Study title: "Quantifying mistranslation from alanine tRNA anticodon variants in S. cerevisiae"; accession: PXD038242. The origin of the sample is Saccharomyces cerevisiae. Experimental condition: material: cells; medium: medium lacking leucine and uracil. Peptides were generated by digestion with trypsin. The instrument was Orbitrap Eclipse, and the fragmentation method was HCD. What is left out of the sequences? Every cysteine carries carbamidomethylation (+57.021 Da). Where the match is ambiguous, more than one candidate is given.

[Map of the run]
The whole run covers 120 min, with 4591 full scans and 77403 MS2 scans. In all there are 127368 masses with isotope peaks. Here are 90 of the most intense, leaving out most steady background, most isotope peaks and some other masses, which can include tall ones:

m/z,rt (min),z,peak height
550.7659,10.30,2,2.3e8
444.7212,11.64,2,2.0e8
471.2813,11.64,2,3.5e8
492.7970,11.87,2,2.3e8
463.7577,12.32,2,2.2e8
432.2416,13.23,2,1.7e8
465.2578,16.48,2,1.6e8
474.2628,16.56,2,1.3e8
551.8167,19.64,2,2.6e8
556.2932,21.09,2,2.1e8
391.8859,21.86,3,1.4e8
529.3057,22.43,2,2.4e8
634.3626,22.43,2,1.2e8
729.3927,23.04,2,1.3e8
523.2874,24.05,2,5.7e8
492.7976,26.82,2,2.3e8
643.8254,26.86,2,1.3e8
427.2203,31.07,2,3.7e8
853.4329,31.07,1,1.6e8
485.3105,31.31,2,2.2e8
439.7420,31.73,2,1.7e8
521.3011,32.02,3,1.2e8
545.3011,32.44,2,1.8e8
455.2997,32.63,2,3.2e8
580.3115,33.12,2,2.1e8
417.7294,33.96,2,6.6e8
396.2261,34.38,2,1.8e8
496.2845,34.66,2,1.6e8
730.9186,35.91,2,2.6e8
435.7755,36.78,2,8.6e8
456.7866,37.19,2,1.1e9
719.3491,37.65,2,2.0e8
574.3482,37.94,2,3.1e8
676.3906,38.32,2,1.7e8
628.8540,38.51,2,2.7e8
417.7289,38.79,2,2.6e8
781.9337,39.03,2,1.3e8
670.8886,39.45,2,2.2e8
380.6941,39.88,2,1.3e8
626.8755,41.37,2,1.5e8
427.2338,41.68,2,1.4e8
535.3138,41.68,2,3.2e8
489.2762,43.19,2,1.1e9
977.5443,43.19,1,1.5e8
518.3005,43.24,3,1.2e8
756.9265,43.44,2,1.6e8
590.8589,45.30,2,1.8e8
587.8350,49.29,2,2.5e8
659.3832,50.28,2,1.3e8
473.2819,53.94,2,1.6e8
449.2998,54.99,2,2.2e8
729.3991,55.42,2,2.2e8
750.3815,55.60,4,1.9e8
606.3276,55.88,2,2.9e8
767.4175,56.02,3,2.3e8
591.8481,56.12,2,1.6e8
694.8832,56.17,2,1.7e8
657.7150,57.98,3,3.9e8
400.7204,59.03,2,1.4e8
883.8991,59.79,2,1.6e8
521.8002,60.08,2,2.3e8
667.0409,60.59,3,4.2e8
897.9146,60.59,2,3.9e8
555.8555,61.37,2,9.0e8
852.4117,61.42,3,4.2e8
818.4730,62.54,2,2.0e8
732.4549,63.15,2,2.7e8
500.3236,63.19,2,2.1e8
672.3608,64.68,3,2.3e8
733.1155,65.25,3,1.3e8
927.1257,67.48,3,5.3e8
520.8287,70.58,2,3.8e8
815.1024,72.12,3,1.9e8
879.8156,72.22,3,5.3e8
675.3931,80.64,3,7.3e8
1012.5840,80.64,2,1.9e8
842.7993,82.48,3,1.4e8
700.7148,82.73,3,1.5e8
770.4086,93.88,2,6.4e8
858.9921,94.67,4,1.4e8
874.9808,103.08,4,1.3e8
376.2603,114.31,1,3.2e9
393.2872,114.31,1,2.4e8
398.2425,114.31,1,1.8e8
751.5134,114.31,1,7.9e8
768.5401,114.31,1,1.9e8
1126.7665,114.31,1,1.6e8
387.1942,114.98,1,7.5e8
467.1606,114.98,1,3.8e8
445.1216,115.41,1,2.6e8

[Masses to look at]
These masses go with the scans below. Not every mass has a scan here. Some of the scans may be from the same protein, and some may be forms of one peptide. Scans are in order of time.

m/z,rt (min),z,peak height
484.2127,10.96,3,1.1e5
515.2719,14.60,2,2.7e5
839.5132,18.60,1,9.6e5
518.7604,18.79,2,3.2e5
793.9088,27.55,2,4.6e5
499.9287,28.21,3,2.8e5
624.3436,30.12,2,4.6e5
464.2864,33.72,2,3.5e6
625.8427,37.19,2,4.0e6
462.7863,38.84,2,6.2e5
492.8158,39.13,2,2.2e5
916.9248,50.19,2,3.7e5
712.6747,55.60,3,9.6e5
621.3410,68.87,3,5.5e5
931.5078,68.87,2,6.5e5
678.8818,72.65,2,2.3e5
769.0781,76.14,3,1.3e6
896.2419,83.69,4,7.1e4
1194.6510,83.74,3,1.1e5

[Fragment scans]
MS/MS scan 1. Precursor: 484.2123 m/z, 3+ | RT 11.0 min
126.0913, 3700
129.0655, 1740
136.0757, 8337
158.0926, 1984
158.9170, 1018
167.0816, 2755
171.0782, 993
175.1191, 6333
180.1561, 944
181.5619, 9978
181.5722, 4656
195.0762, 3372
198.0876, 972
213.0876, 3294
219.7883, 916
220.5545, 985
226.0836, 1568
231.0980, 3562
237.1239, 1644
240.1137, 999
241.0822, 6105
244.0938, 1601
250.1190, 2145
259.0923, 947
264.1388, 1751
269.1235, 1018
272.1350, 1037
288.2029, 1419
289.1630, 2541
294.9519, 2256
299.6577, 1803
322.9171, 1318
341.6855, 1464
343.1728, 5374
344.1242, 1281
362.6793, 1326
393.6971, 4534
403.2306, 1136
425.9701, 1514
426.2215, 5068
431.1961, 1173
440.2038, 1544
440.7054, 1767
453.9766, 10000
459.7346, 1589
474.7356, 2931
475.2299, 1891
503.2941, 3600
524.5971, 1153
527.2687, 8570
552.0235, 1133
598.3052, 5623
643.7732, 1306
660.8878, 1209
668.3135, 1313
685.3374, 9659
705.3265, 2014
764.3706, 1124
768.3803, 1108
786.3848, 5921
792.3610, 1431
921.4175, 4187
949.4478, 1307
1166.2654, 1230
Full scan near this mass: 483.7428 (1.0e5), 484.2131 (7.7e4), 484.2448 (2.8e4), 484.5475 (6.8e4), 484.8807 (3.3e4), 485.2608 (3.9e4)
Annotated peaks: 175.1191 (y1 +R), 289.1630 (y2 +N), 426.2215 (y3 +H), 527.2687 (y4 +T), 264.1388 (y4++), 598.3052 (y5 +A), 299.6577 (y5++), 685.3374 (y6 +S), 343.1728 (y6++), 786.3848 (y7 +T), 393.6971 (y7++), 949.4478 (y8 +Y), 475.2299 (y8++), 259.0923 (b2 +EE), 158.0926 (y1-NH3), 272.1350 (y2-NH3), 668.3135 (y6-NH3), 768.3803 (y7-H2O), 241.0822 (b2-H2O), 231.0980 (a2), 226.0836 (internal EN-H2O), 244.0938 (internal EN), 136.0757 (immonium Y)
Interpretation: EEENYTSATHNR
Match confidence: high, 99%

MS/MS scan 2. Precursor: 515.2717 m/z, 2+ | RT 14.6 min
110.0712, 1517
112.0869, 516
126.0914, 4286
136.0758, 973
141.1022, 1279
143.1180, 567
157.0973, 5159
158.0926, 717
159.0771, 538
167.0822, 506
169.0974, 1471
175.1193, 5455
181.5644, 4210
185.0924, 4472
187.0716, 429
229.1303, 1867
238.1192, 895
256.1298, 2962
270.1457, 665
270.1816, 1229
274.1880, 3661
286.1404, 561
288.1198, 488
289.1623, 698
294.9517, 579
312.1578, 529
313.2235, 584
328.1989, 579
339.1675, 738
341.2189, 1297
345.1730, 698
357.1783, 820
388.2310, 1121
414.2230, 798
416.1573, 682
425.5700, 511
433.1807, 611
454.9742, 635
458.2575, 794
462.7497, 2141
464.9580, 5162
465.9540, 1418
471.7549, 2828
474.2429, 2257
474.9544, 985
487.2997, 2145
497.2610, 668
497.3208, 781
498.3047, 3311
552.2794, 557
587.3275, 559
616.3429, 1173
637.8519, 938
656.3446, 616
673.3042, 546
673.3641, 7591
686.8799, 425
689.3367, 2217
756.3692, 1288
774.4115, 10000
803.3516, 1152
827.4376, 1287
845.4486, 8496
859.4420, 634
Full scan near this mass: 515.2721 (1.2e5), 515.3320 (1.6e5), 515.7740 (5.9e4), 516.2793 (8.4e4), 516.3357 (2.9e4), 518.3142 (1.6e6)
Annotated peaks: 175.1193 (y1 +R), 289.1623 (y2 +N), 388.2310 (y3 +V), 487.2997 (y4 +V), 616.3429 (y5 +E), 673.3641 (y6 +G), 774.4115 (y7 +T), 845.4486 (y8 +A), 471.7549 (y9++ +P), 185.0924 (b2 +SP), 256.1298 (b3 +A), 357.1783 (b4 +T), 158.0926 (y1-NH3), 827.4376 (y8-H2O), 414.2230 (y8-H2O++), 462.7497 (y9-H2O++), 167.0822 (b2-H2O), 238.1192 (b3-H2O), 339.1675 (b4-H2O), 157.0973 (a2), 141.1022 (internal PA-CO), 159.0771 (internal TG), 169.0974 (internal PA), 187.0716 (internal GE), 270.1457 (internal PAT), 286.1404 (internal GEV), 288.1198 (internal TGE), 112.0869 (immonium R-NH3)
Interpretation: SPATGEVVNR
Match confidence: high, 99%

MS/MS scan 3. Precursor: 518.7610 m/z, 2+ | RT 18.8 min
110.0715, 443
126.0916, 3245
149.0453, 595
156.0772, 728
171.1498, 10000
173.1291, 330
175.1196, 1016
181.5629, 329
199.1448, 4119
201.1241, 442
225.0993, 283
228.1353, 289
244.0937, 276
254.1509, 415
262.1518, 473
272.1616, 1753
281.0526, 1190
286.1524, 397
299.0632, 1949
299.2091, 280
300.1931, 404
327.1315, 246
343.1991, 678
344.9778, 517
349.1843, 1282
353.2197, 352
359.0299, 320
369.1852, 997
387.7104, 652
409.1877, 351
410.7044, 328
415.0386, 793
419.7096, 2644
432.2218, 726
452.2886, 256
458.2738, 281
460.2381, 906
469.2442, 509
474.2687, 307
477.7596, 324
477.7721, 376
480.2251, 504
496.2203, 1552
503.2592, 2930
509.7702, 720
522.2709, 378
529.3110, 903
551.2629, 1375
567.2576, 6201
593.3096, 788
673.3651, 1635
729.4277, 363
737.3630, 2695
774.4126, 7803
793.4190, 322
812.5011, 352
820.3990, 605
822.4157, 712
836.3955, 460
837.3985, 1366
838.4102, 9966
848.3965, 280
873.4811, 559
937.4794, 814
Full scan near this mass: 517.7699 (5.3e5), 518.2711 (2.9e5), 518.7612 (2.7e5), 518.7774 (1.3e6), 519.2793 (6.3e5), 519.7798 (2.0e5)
Annotated peaks: 175.1196 (y1 +R), 409.1877 (y3 +SM(+15.99)), 522.2709 (y4 +I), 593.3096 (y5 +A), 793.4190 (y7 +TV), 244.0937 (b2 +QD), 458.2738 (y4-CH4SO), 529.3110 (y5-CH4SO), 729.4277 (y7-CH4SO), 327.1315 (b3-H2O)
Interpretation: QDTVAISM(+15.99)R
Match confidence: fairly high, 90%

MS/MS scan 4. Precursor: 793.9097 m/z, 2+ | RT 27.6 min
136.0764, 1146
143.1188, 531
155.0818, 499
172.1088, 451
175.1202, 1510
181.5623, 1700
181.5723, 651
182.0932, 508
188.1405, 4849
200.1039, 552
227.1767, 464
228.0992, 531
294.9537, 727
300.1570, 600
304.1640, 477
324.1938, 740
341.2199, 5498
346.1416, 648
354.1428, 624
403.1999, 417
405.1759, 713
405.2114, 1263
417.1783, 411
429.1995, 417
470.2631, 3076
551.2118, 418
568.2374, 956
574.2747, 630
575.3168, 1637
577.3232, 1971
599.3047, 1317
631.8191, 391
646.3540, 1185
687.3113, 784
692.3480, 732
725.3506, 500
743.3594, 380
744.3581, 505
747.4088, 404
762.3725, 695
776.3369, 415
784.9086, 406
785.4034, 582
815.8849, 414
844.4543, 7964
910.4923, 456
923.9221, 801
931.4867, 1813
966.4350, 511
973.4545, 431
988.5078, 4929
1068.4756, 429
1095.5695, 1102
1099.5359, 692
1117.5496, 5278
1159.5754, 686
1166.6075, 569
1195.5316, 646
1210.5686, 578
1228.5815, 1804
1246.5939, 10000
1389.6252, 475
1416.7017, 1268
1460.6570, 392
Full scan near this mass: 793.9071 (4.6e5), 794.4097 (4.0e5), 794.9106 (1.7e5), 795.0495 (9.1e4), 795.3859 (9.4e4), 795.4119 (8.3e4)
Annotated peaks: 175.1202 (y1 +R), 304.1640 (y2 +E), 405.2114 (y3 +T), 575.3168 (y5 +GI), 646.3540 (y6 +A), 747.4088 (y7 +T), 844.4543 (y8 +P), 931.4867 (y9 +S), 988.5078 (y10 +G), 1117.5496 (y11 +E), 1246.5939 (y12 +E), 1416.7017 (y13 +K(+42.01)), 341.2199 (b2 +K(+42.01)K(+42.01)), 470.2631 (b3 +E), 599.3047 (b4 +E), 743.3594 (b6 +GS), 1099.5359 (y11-H2O), 1228.5815 (y12-H2O), 324.1938 (b2-NH3), 725.3506 (b6-H2O), 143.1188 (a1), 784.9086 (precursor-H2O++), 300.1570 (internal K(+42.01)E), 429.1995 (internal K(+42.01)EE), 785.4034 (precursor-H2O++ isotope)
Interpretation: K(+42.01)K(+42.01)EEGSPTAGITER
Match confidence: fairly high, 90%

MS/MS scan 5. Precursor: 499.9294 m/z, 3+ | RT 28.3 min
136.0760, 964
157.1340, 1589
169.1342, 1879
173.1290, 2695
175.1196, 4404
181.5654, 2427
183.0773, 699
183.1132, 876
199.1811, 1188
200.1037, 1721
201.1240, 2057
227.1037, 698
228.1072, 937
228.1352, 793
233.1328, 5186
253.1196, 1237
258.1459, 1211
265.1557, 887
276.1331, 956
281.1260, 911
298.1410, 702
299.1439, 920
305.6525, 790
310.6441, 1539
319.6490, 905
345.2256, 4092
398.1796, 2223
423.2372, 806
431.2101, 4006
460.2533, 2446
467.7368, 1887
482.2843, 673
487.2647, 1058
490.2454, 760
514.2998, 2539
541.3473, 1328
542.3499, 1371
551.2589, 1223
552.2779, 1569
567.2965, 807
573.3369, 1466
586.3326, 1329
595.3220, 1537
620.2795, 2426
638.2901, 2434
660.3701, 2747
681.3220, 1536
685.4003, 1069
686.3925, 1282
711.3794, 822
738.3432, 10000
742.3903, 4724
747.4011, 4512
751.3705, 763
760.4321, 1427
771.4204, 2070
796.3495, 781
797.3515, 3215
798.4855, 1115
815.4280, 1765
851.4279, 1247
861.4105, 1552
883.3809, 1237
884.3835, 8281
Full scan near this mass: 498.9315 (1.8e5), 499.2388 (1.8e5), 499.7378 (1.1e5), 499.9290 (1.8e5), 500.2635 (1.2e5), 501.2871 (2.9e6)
Annotated peaks: 175.1196 (y1 +R), 345.2256 (y2 +K(+42.01)), 460.2533 (y3 +D), 573.3369 (y4 +I), 660.3701 (y5 +S), 747.4011 (y6 +S), 551.2589 (b4), 276.1331 (b4++), 638.2901 (b5 +S), 319.6490 (b5++), 751.3705 (b6 +L), 620.2795 (b5-H2O), 310.6441 (b5-H2O++)
Interpretation: HENK(+42.01)SLSSIDK(+42.01)R
Match confidence: fairly high, 85%
Next best: none of these - very low, 15%

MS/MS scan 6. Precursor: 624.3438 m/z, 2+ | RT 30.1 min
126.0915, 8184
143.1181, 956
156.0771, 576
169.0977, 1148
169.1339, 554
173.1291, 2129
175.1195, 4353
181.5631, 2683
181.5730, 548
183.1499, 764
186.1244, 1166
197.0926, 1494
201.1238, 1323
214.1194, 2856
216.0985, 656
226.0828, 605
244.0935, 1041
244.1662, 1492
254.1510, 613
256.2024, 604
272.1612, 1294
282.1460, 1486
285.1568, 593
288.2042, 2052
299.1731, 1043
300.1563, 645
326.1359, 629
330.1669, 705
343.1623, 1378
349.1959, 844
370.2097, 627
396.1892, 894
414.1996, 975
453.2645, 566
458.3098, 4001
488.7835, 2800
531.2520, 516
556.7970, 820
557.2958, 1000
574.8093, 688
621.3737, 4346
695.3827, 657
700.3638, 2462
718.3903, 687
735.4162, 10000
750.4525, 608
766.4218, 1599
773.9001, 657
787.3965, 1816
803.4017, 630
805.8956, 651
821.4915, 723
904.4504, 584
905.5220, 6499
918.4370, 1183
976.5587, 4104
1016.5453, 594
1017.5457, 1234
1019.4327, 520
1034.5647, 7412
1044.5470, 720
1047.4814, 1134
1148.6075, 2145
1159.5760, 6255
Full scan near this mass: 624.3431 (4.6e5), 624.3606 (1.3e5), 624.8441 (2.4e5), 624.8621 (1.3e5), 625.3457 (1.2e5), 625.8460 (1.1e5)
Annotated peaks: 175.1195 (y1 +R), 288.2042 (y2 +I), 458.3098 (y3 +K(+42.01)), 621.3737 (y4 +Y), 735.4162 (y5 +N), 905.5220 (y6 +K(+42.01)), 453.2645 (y6++), 1034.5647 (y7 +E), 1148.6075 (y8 +N), 574.8093 (y8++), 214.1194 (b2 +VN), 343.1623 (b3 +E), 718.3903 (y5-NH3), 1017.5457 (y7-NH3), 197.0926 (b2-NH3), 326.1359 (b3-NH3), 186.1244 (a2), 216.0985 (internal NE-CO), 226.0828 (internal NE-H2O), 244.0935 (internal NE), 272.1612 (internal EK(+42.01)-CO), 282.1460 (internal EK(+42.01)-H2O), 285.1568 (internal K(+42.01)N), 300.1563 (internal EK(+42.01)), 396.1892 (internal NEK(+42.01)-H2O), 414.1996 (internal NEK(+42.01)), 126.0915 (immonium K(ac)-NH3), 143.1181 (immonium K(ac))
Interpretation: VNEK(+42.01)NYK(+42.01)IR
Match confidence: fairly high, 90%

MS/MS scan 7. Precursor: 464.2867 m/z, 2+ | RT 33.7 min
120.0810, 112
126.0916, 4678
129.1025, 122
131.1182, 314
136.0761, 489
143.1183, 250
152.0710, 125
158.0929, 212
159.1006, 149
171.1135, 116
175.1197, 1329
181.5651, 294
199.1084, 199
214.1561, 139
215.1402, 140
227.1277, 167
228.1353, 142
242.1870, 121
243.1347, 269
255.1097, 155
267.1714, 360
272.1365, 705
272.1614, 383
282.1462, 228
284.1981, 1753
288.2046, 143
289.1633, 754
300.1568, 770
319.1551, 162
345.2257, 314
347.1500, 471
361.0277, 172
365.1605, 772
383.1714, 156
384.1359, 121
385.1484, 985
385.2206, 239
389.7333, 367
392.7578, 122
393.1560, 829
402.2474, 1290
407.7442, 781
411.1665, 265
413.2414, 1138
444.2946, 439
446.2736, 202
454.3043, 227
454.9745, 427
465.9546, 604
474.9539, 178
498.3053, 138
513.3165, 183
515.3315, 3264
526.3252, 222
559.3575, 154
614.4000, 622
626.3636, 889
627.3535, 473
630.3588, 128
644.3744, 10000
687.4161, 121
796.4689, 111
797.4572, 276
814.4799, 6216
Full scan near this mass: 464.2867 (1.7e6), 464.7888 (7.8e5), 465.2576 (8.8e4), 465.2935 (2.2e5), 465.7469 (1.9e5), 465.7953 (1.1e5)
Annotated peaks: 175.1197 (y1 +R), 289.1633 (y2 +N), 402.2474 (y3 +I), 515.3315 (y4 +L), 644.3744 (y5 +E), 814.4799 (y6 +K(+42.01)), 407.7442 (y6++), 284.1981 (b2 +IK(+42.01)), 413.2414 (b3 +E), 526.3252 (b4 +L), 158.0929 (y1-NH3), 272.1365 (y2-NH3), 385.2206 (y3-NH3), 498.3053 (y4-NH3), 626.3636 (y5-H2O), 627.3535 (y5-NH3), 796.4689 (y6-H2O), 797.4572 (y6-NH3), 267.1714 (b2-NH3), 215.1402 (internal EL-CO), 228.1353 (internal IN), 243.1347 (internal EL), 272.1614 (internal K(+42.01)E-CO), 282.1462 (internal K(+42.01)E-H2O), 300.1568 (internal K(+42.01)E), 126.0916 (immonium K(ac)-NH3), 143.1183 (immonium K(ac))
Interpretation: IK(+42.01)ELINR
Match confidence: medium, 70%
Next best: LK(+42.01)ELINR - very low, 30%
I/L variants: identical fragment masses.

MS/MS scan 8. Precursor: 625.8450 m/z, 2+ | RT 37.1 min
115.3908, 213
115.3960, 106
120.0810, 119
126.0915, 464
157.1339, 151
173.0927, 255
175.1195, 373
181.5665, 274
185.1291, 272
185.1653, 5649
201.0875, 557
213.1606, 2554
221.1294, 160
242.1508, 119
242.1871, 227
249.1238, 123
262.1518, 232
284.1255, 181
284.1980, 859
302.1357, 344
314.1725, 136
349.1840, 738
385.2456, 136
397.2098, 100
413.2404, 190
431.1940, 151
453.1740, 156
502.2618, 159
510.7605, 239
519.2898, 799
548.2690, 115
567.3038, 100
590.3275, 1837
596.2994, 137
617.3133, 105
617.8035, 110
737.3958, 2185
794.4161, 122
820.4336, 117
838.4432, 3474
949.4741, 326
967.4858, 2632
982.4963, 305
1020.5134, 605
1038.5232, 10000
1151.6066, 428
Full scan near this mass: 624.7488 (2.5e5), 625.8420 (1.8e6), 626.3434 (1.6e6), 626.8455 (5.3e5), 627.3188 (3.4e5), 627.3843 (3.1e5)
Annotated peaks: 175.1195 (y1 +R), 262.1518 (y2 +S), 349.1840 (y3 +S), 519.2898 (y4 +K(+42.01)), 590.3275 (y5 +A), 737.3958 (y6 +F), 838.4432 (y7 +T), 967.4858 (y8 +E), 1038.5232 (y9 +A), 1151.6066 (y10 +I), 213.1606 (b2 +VI), 284.1980 (b3 +A), 413.2404 (b4 +E), 502.2618 (y4-NH3), 820.4336 (y7-H2O), 949.4741 (y8-H2O), 1020.5134 (y9-H2O), 510.7605 (y9-H2O++), 567.3038 (y10-H2O++), 185.1653 (a2), 385.2456 (a4), 157.1339 (internal IA-CO), 173.0927 (internal AE-CO), 185.1291 (internal IA), 201.0875 (internal AE), 221.1294 (internal TF-CO), 242.1508 (internal AK(+42.01)), 249.1238 (internal TF), 284.1255 (internal AET-H2O), 302.1357 (internal AET), 314.1725 (internal IAE), 120.0810 (immonium F), 126.0915 (immonium K(ac)-NH3)
Interpretation: VIAETFAK(+42.01)SSR
Match confidence: high, 99%

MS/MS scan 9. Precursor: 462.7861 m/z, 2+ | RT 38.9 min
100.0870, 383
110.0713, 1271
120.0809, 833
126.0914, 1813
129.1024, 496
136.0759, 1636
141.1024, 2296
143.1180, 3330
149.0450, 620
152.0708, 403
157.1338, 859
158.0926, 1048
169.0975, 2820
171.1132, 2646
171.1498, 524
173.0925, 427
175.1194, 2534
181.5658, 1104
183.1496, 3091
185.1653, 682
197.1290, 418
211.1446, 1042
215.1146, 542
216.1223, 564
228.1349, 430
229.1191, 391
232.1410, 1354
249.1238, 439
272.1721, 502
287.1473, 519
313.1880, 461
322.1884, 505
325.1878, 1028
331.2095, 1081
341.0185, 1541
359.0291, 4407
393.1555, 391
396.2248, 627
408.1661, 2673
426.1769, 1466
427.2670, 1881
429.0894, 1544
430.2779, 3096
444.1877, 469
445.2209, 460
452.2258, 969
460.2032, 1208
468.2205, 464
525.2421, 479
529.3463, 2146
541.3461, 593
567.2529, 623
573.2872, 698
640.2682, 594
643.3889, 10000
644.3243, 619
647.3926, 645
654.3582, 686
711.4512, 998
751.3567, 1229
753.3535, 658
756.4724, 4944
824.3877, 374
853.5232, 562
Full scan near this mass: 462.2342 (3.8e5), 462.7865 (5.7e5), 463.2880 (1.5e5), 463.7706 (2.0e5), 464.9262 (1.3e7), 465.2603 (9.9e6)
Annotated peaks: 175.1194 (y1 +R), 232.1410 (y2 +G), 331.2095 (y3 +V), 430.2779 (y4 +V), 529.3463 (y5 +V), 643.3889 (y6 +N), 756.4724 (y7 +I), 853.5232 (y8 +P), 427.2670 (y8++), 169.0975 (b2 +AP), 396.2248 (b4 +IN), 158.0926 (y1-NH3), 215.1146 (y2-NH3), 141.1024 (a2), 183.1496 (internal PI-CO), 211.1446 (internal PI), 228.1349 (internal IN), 313.1880 (internal NVV), 325.1878 (internal PIN)
Interpretation: APINVVVGR
Match confidence: high, 99%

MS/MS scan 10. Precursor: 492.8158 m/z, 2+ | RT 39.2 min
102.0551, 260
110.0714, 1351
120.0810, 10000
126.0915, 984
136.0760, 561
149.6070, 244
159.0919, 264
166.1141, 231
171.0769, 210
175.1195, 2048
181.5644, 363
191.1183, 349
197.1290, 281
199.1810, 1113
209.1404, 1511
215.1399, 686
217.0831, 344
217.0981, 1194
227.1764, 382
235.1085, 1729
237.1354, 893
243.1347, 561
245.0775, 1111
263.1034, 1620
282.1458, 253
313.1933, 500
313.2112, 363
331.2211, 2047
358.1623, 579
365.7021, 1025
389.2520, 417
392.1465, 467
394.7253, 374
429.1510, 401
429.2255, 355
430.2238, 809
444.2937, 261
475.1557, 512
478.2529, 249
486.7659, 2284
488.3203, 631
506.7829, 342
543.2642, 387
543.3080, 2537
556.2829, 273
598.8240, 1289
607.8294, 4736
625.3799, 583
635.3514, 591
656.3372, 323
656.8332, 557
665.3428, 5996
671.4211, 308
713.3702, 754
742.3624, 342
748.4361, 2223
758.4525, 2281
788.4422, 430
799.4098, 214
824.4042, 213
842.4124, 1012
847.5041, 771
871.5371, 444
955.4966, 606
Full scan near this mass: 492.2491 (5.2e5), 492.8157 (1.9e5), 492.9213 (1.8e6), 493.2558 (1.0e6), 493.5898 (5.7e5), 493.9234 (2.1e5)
Annotated peaks: 175.1195 (y1 +R), 444.2937 (y3 +K(+42.01)V), 671.4211 (y5 +NI), 758.4525 (y6 +S), 871.5371 (y7 +L), 227.1764 (b2 +IL), 199.1810 (a2), 126.0915 (immonium K(ac)-NH3)
Interpretation: ILSNIK(+42.01)VR
Match confidence: fairly high, 90%

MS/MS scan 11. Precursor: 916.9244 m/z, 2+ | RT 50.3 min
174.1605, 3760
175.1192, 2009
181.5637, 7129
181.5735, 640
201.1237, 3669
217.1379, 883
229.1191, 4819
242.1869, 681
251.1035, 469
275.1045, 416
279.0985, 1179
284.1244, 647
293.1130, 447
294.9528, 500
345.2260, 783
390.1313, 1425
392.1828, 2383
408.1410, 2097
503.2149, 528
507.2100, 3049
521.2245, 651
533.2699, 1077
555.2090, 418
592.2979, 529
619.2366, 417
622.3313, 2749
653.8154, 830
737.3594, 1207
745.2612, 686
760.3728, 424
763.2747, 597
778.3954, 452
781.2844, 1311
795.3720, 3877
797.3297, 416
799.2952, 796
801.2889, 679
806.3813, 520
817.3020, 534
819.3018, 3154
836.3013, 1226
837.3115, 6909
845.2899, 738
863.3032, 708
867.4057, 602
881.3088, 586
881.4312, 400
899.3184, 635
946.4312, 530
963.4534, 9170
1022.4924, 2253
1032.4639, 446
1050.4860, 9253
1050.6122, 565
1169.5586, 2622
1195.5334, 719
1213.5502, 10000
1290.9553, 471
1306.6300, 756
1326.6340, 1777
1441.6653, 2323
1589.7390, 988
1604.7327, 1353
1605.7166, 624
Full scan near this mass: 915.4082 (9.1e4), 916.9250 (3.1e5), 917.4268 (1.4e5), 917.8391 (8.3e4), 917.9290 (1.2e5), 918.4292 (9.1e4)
Annotated peaks: 175.1192 (y1 +R), 345.2260 (y2 +K(+42.01)), 622.3313 (y4 +NY), 737.3594 (y5 +D), 963.4534 (y7 +PE), 1050.4860 (y8 +S), 1213.5502 (y9 +Y), 1326.6340 (y10 +I), 1441.6653 (y11 +D), 1604.7327 (y12 +Y), 229.1191 (b2 +VE), 392.1828 (b3 +Y), 507.2100 (b4 +D), 946.4312 (y7-NH3), 1195.5334 (y9-H2O), 201.1237 (a2), 251.1035 (internal YS), 275.1045 (internal EY-H2O), 279.0985 (internal YD), 293.1130 (internal EY), 390.1313 (internal EYD-H2O), 408.1410 (internal EYD), 521.2245 (internal EYDI), 619.2366 (internal PEDNY)
Interpretation: VEYDIYSPEDNYK(+42.01)R
Match confidence: high, 99%

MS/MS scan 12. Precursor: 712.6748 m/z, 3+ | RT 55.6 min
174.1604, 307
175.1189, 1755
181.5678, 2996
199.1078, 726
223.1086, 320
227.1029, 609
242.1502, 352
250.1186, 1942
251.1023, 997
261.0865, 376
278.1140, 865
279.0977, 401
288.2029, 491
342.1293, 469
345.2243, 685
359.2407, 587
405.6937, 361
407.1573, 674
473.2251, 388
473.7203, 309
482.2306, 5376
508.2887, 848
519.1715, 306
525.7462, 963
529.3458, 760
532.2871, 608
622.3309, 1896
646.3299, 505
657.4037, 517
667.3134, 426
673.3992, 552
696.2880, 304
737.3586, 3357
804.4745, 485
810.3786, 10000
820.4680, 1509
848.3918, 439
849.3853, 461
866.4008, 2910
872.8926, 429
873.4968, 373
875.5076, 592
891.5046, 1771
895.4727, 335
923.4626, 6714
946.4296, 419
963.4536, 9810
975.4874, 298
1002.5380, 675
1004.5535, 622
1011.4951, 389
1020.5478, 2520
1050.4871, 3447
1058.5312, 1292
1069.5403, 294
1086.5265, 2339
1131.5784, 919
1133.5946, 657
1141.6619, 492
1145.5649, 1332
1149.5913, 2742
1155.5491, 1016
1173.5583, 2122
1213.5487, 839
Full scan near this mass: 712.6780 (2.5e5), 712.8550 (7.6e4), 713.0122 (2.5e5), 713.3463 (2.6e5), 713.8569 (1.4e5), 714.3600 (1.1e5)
Relative to scan 11, the neutral mass is about 303.17 Da heavier. Recurring here: that scan's y1, y2, y4, y5, y7, y8 and y9. Shifted by that mass: scan 11's b2 to 532.2871 (b4 here), b4 to 810.3786 (b6 here).
Annotated peaks: 175.1189 (y1 +R), 345.2243 (y2 +K(+42.01)), 508.2887 (y3 +Y), 622.3309 (y4 +N), 737.3586 (y5 +D), 866.4008 (y6 +E), 963.4536 (y7 +P), 482.2306 (y7++), 1050.4871 (y8 +S), 525.7462 (y8++), 1213.5487 (y9 +Y), 532.2871 (b4), 810.3786 (b6 +YD), 405.6937 (b6++), 923.4626 (b7 +I), 1086.5265 (b8 +Y), 1173.5583 (b9 +S), 848.3918 (y6-H2O), 946.4296 (y7-NH3), 473.2251 (y7-H2O++), 473.7203 (y7-NH3++), 1155.5491 (b9-H2O), 895.4727 (a7), 1058.5312 (a8), 1145.5649 (a9), 199.1078 (internal PE-CO), 223.1086 (internal YS-CO), 227.1029 (internal PE), 250.1186 (internal NY-CO), 251.1023 (internal YS), 278.1140 (internal NY), 279.0977 (internal YD), 342.1293 (internal PED)
Interpretation: FRVEYDIYSPEDNYK(+42.01)R
Match confidence: high, 99%

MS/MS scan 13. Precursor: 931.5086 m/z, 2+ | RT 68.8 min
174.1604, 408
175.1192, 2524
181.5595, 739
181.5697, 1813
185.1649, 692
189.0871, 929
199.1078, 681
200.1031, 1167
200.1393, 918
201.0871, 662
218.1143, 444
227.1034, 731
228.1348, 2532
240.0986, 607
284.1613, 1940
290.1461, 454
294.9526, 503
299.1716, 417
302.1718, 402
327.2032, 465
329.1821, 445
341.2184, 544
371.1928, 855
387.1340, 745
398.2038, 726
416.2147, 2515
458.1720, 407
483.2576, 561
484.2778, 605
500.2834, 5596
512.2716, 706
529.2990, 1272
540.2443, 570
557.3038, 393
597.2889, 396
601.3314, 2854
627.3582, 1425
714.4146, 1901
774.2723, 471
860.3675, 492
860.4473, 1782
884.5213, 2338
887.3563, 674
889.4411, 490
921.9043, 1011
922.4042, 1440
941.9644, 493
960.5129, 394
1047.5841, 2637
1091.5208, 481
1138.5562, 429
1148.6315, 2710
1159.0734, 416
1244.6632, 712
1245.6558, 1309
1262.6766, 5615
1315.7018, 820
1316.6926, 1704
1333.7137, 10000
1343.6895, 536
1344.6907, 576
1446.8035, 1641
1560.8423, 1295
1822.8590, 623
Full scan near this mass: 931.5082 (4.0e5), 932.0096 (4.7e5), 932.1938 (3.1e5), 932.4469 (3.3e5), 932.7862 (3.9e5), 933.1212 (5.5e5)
Annotated peaks: 175.1192 (y1 +R), 290.1461 (y2 +D), 500.2834 (y4 +PL), 601.3314 (y5 +T), 714.4146 (y6 +L), 884.5213 (y7 +K(+42.01)), 1047.5841 (y8 +Y), 1148.6315 (y9 +T), 1262.6766 (y10 +N), 1333.7137 (y11 +A), 1446.8035 (y12 +I), 1560.8423 (y13 +N), 189.0871 (b2 +ST), 302.1718 (b3 +L), 416.2147 (b4 +N), 529.2990 (b5 +I), 483.2576 (y4-NH3), 1245.6558 (y10-NH3), 1315.7018 (y11-H2O), 1316.6926 (y11-NH3), 284.1613 (b3-H2O), 398.2038 (b4-H2O), 512.2716 (b5-NH3), 1244.6632 (b11-NH3), 199.1078 (internal TP), 200.1393 (internal LN-CO), 228.1348 (internal LN), 299.1716 (internal NIA), 329.1821 (internal TLN), 341.2184 (internal LNI)
Interpretation: STLNIANTYK(+42.01)LTPLDR
Match confidence: high, 99%

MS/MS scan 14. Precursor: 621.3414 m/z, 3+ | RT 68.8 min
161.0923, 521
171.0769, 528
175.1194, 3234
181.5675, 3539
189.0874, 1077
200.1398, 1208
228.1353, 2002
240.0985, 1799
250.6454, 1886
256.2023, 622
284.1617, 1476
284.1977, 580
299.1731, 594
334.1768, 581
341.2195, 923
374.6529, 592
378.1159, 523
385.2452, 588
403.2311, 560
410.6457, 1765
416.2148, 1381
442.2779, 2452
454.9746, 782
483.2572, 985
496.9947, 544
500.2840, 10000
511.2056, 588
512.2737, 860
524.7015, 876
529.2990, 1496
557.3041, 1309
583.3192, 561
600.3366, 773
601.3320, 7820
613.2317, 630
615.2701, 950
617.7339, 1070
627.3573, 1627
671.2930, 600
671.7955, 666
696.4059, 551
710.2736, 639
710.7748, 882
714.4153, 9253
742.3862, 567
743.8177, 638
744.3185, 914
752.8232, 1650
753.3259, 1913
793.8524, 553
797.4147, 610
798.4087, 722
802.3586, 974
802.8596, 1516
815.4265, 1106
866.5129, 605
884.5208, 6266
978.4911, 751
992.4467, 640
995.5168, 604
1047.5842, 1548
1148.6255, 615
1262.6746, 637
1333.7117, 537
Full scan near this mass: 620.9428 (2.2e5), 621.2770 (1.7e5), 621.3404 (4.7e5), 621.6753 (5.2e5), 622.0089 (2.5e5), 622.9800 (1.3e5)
The same neutral mass as scan 13, in a different charge state and at about the same time. The peaks in common include that scan's y4, y5, y6, y7, y8, y9, y10 and y11.
Annotated peaks: 175.1194 (y1 +R), 403.2311 (y3 +LD), 500.2840 (y4 +P), 250.6454 (y4++), 601.3320 (y5 +T), 714.4153 (y6 +L), 884.5208 (y7 +K(+42.01)), 1047.5842 (y8 +Y), 1148.6255 (y9 +T), 1262.6746 (y10 +N), 1333.7117 (y11 +A), 189.0874 (b2 +ST), 416.2148 (b4 +LN), 529.2990 (b5 +I), 600.3366 (b6 +A), 815.4265 (b8 +NT), 978.4911 (b9 +Y), 483.2572 (y4-NH3), 696.4059 (y6-H2O), 866.5129 (y7-H2O), 171.0769 (b2-H2O), 284.1617 (b3-H2O), 512.2737 (b5-NH3), 797.4147 (b8-H2O), 161.0923 (a2), 200.1398 (internal LN-CO), 228.1353 (internal LN), 256.2023 (internal K(+42.01)L-CO), 284.1977 (internal K(+42.01)L), 299.1731 (internal NIA), 334.1768 (internal YK(+42.01)), 341.2195 (internal LNI), 385.2452 (internal K(+42.01)LT)
Interpretation: STLNIANTYK(+42.01)LTPLDR
Match confidence: high, 99%

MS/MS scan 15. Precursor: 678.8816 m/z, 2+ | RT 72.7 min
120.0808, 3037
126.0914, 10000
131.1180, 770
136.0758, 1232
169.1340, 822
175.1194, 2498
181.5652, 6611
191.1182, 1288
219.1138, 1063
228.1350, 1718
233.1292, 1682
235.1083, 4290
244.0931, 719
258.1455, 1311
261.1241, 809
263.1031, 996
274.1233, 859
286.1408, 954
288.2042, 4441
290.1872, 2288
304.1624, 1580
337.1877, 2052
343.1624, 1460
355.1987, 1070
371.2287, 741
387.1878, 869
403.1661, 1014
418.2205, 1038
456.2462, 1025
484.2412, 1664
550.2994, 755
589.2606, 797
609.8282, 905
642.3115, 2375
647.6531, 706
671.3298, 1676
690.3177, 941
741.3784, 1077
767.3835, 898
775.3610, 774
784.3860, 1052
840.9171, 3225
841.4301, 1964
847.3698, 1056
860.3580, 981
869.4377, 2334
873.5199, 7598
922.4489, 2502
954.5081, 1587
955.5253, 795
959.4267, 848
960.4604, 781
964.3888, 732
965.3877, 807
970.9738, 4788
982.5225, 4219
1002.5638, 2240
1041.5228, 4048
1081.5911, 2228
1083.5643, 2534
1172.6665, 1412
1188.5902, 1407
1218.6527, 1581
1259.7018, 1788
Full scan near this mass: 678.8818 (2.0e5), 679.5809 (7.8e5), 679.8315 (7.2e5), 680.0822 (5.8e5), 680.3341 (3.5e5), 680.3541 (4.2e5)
Annotated peaks: 175.1194 (y1 +R), 288.2042 (y2 +I), 550.2994 (y4 +FD), 873.5199 (y7 +PLL), 1002.5638 (y8 +E), 1172.6665 (y9 +K(+42.01)), 1259.7018 (y10 +S), 355.1987 (b3 +PSK(+42.01)), 484.2412 (b4 +E), 337.1877 (b3-H2O), 456.2462 (a4), 387.1878 (internal SK(+42.01)E), 120.0808 (immonium F), 126.0914 (immonium K(ac)-NH3)
Interpretation: PSK(+42.01)EPLLFDIR
Match confidence: high, 99%

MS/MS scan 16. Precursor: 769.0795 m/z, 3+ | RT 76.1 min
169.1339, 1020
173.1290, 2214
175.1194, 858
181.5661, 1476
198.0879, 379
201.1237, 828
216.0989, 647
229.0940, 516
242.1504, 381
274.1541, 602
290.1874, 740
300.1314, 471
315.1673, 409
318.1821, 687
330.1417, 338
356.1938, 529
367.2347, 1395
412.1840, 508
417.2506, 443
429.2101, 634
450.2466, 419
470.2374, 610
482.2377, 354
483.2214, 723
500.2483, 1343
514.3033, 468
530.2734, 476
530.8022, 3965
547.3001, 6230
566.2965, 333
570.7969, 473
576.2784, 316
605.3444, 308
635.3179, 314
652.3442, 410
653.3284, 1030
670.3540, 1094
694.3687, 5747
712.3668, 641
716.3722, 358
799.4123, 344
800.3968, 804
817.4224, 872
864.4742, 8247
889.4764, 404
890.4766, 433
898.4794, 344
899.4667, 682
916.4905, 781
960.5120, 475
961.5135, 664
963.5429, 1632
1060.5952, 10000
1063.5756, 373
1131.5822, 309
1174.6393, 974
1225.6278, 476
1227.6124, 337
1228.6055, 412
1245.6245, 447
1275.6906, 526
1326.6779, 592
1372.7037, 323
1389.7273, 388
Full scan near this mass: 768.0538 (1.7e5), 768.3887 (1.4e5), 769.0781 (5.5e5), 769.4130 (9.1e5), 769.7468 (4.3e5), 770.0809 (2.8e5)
Annotated peaks: 175.1194 (y1 +R), 450.2466 (y4 +GFA), 547.3001 (y5 +P), 274.1541 (y5++), 694.3687 (y6 +F), 864.4742 (y7 +K(+42.01)), 963.5429 (y8 +V), 1060.5952 (y9 +P), 530.8022 (y9++), 1174.6393 (y10 +N), 1275.6906 (y11 +T), 1389.7273 (y12 +N), 201.1237 (b2 +SL), 315.1673 (b3 +N), 429.2101 (b4 +N), 500.2483 (b5 +A), 670.3540 (b6 +K(+42.01)), 817.4224 (b7 +F), 916.4905 (b8 +V), 1131.5822 (b10 +NT), 566.2965 (b10++), 1245.6245 (b11 +N), 530.2734 (y5-NH3), 1372.7037 (y12-NH3), 412.1840 (b4-NH3), 482.2377 (b5-H2O), 483.2214 (b5-NH3), 652.3442 (b6-H2O), 653.3284 (b6-NH3), 799.4123 (b7-H2O), 800.3968 (b7-NH3), 898.4794 (b8-H2O), 899.4667 (b8-NH3), 1227.6124 (b11-H2O), 1228.6055 (b11-NH3), 712.3668 (b13-H2O++), 173.1290 (a2), 198.0879 (internal NT-H2O), 216.0989 (internal NT), 229.0940 (internal NN), 242.1504 (internal AK(+42.01)), 290.1874 (internal K(+42.01)F-CO), 300.1314 (internal NNA), 318.1821 (internal K(+42.01)F), 330.1417 (internal NTN), 356.1938 (internal NAK(+42.01)), 367.2347 (internal PVK(+42.01)), 417.2506 (internal K(+42.01)FV), 470.2374 (internal NNAK(+42.01)), 514.3033 (internal PVK(+42.01)F)
Interpretation: SLNNAK(+42.01)FVNTNPVK(+42.01)FPGFAR
Match confidence: fairly high, 90%

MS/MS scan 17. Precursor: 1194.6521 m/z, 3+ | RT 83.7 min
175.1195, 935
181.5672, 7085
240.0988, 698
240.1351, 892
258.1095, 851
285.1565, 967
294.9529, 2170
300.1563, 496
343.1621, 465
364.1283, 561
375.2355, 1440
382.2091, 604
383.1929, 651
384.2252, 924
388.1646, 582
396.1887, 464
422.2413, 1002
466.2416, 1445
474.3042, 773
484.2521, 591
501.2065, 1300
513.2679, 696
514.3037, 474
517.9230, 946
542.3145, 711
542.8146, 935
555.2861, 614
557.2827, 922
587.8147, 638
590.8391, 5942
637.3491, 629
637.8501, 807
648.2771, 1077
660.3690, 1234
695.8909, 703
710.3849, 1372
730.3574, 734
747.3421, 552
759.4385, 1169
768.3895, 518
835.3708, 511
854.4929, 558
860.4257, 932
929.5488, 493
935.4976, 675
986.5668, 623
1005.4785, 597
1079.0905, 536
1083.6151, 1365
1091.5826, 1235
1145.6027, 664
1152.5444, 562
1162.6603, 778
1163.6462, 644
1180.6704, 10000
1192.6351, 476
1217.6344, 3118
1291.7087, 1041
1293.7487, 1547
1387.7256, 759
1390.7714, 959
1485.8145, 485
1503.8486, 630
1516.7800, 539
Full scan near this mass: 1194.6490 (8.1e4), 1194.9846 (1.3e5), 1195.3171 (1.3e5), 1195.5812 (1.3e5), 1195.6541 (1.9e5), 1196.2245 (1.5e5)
Annotated peaks: 175.1195 (y1 +R), 375.2355 (y3 +SI), 474.3042 (y4 +V), 660.3690 (y6 +GE), 759.4385 (y7 +V), 929.5488 (y8 +K(+42.01)), 986.5668 (y9 +G), 1083.6151 (y10 +P), 542.3145 (y10++), 1180.6704 (y11 +P), 590.8391 (y11++), 1293.7487 (y12 +L), 710.3849 (b7), 935.4976 (b9 +PQ), 1091.5826 (b11 +GV), 1192.6351 (b12 +T), 1291.7087 (b13 +V), 1390.7714 (b14 +V), 695.8909 (b14++), 1503.8486 (b15 +I), 1162.6603 (y11-H2O), 1163.6462 (y11-NH3), 587.8147 (b12-H2O++), 637.3491 (b13-H2O++), 285.1565 (internal VGQ), 382.2091 (internal VGQP), 384.2252 (internal GK(+42.01)VG), 422.2413 (internal PPGK(+42.01)), 542.8146 (y10++ isotope), 637.8501 (b13-H2O++ isotope)
Interpretation: K(+42.01)PGTVGQPQGVTVVILDDNDNVLPPGK(+42.01)VGEVSIR
Match confidence: very low, 35%
Next best: none of these - medium, 65%

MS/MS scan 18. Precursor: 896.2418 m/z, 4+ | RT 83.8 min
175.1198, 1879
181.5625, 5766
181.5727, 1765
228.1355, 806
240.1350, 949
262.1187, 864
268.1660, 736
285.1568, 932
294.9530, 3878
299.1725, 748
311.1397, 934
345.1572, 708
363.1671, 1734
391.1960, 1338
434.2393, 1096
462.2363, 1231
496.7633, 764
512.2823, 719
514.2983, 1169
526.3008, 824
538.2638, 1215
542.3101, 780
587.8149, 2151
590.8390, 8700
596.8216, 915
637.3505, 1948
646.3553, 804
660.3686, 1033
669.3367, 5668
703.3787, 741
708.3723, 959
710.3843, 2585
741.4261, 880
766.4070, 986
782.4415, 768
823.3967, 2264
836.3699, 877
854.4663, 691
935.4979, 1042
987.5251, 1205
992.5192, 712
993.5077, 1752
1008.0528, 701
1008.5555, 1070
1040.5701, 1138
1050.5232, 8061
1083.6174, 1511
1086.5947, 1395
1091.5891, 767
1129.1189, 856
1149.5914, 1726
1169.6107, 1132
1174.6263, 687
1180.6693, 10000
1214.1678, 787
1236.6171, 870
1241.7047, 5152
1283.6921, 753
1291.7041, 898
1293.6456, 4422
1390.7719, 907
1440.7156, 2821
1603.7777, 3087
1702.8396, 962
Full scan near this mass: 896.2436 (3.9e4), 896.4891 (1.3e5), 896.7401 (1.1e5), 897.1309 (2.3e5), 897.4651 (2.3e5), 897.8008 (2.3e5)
Annotated peaks: 175.1198 (y1 +R), 660.3686 (y6), 1083.6174 (y10), 542.3101 (y10++), 1180.6693 (y11 +P), 590.8390 (y11++), 1086.5947 (y31+++), 268.1660 (b2 +K(+42.01)P), 710.3843 (b7), 935.4979 (b9 +PQ), 992.5192 (b10 +G), 496.7633 (b10++), 1091.5891 (b11 +V), 596.8216 (b12++ +T), 1291.7041 (b13 +V), 646.3553 (b13++), 1390.7719 (b14 +V), 741.4261 (y7-H2O), 1174.6263 (b12-H2O), 587.8149 (b12-H2O++), 637.3505 (b13-H2O++), 285.1568 (internal VGQ)
Interpretation: K(+42.01)PGTVGQPQGVTVVILDDNDNVLPPGK(+42.01)VGEVSIR
Match confidence: very low, 35%
Next best: none of these - medium, 65%

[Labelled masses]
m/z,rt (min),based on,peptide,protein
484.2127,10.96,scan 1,EEENYTSATHNR,ROD1
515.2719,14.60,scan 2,SPATGEVVNR,DGA1
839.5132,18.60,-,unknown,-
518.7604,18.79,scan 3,QDTVAISM(+15.99)R,PCS60
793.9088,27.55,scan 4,K(+42.01)K(+42.01)EEGSPTAGITER,DGA1
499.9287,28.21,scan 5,HENK(+42.01)SLSSIDK(+42.01)R,DGA1
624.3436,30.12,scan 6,VNEK(+42.01)NYK(+42.01)IR,DGA1
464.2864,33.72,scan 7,IK(+42.01)ELINR (I or L uncertain),PCS60 (or a close relative)
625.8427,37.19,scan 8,VIAETFAK(+42.01)SSR,PCS60
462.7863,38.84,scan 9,APINVVVGR,DGA1
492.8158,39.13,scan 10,ILSNIK(+42.01)VR,ROD1
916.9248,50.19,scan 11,VEYDIYSPEDNYK(+42.01)R,PCS60
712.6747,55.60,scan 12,FRVEYDIYSPEDNYK(+42.01)R,PCS60
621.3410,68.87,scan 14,STLNIANTYK(+42.01)LTPLDR,PCS60
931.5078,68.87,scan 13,STLNIANTYK(+42.01)LTPLDR,PCS60
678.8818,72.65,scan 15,PSK(+42.01)EPLLFDIR,ROD1
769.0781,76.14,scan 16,SLNNAK(+42.01)FVNTNPVK(+42.01)FPGFAR,PCS60
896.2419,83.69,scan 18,K(+42.01)PGTVGQPQGVTVVILDDNDNVLPPGK(+42.01)VGEVSIR (only a guess),"PCS60, if the peptide is right"
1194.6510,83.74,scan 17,K(+42.01)PGTVGQPQGVTVVILDDNDNVLPPGK(+42.01)VGEVSIR (only a guess),"PCS60, if the peptide is right"

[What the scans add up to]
- Scans 1, 10 and 15: 3 peptides of Protein ROD1 (ROD1, Q02805). These scans cover residues 8-18, 356-363 and 790-801 of its 837 residues.
- Scans 2, 4, 5, 6 and 9: 5 peptides of Diacylglycerol O-acyltransferase 1 (DGA1, Q08650). These scans cover residues 12-37, 103-112, 152-160 and 361-369 of its 418 residues.
- Scans 3, 7, 8, 11, 12, 13, 14 and 16: 7 peptides of Oxalate--CoA ligase (PCS60, P38137). These scans cover residues 62-70, 148-163, 168-187, 217-232, 433-439 and 528-538 of its 543 residues. 1 of the peptides could also come from a close relative. Scans 17 and 18 may belong here too.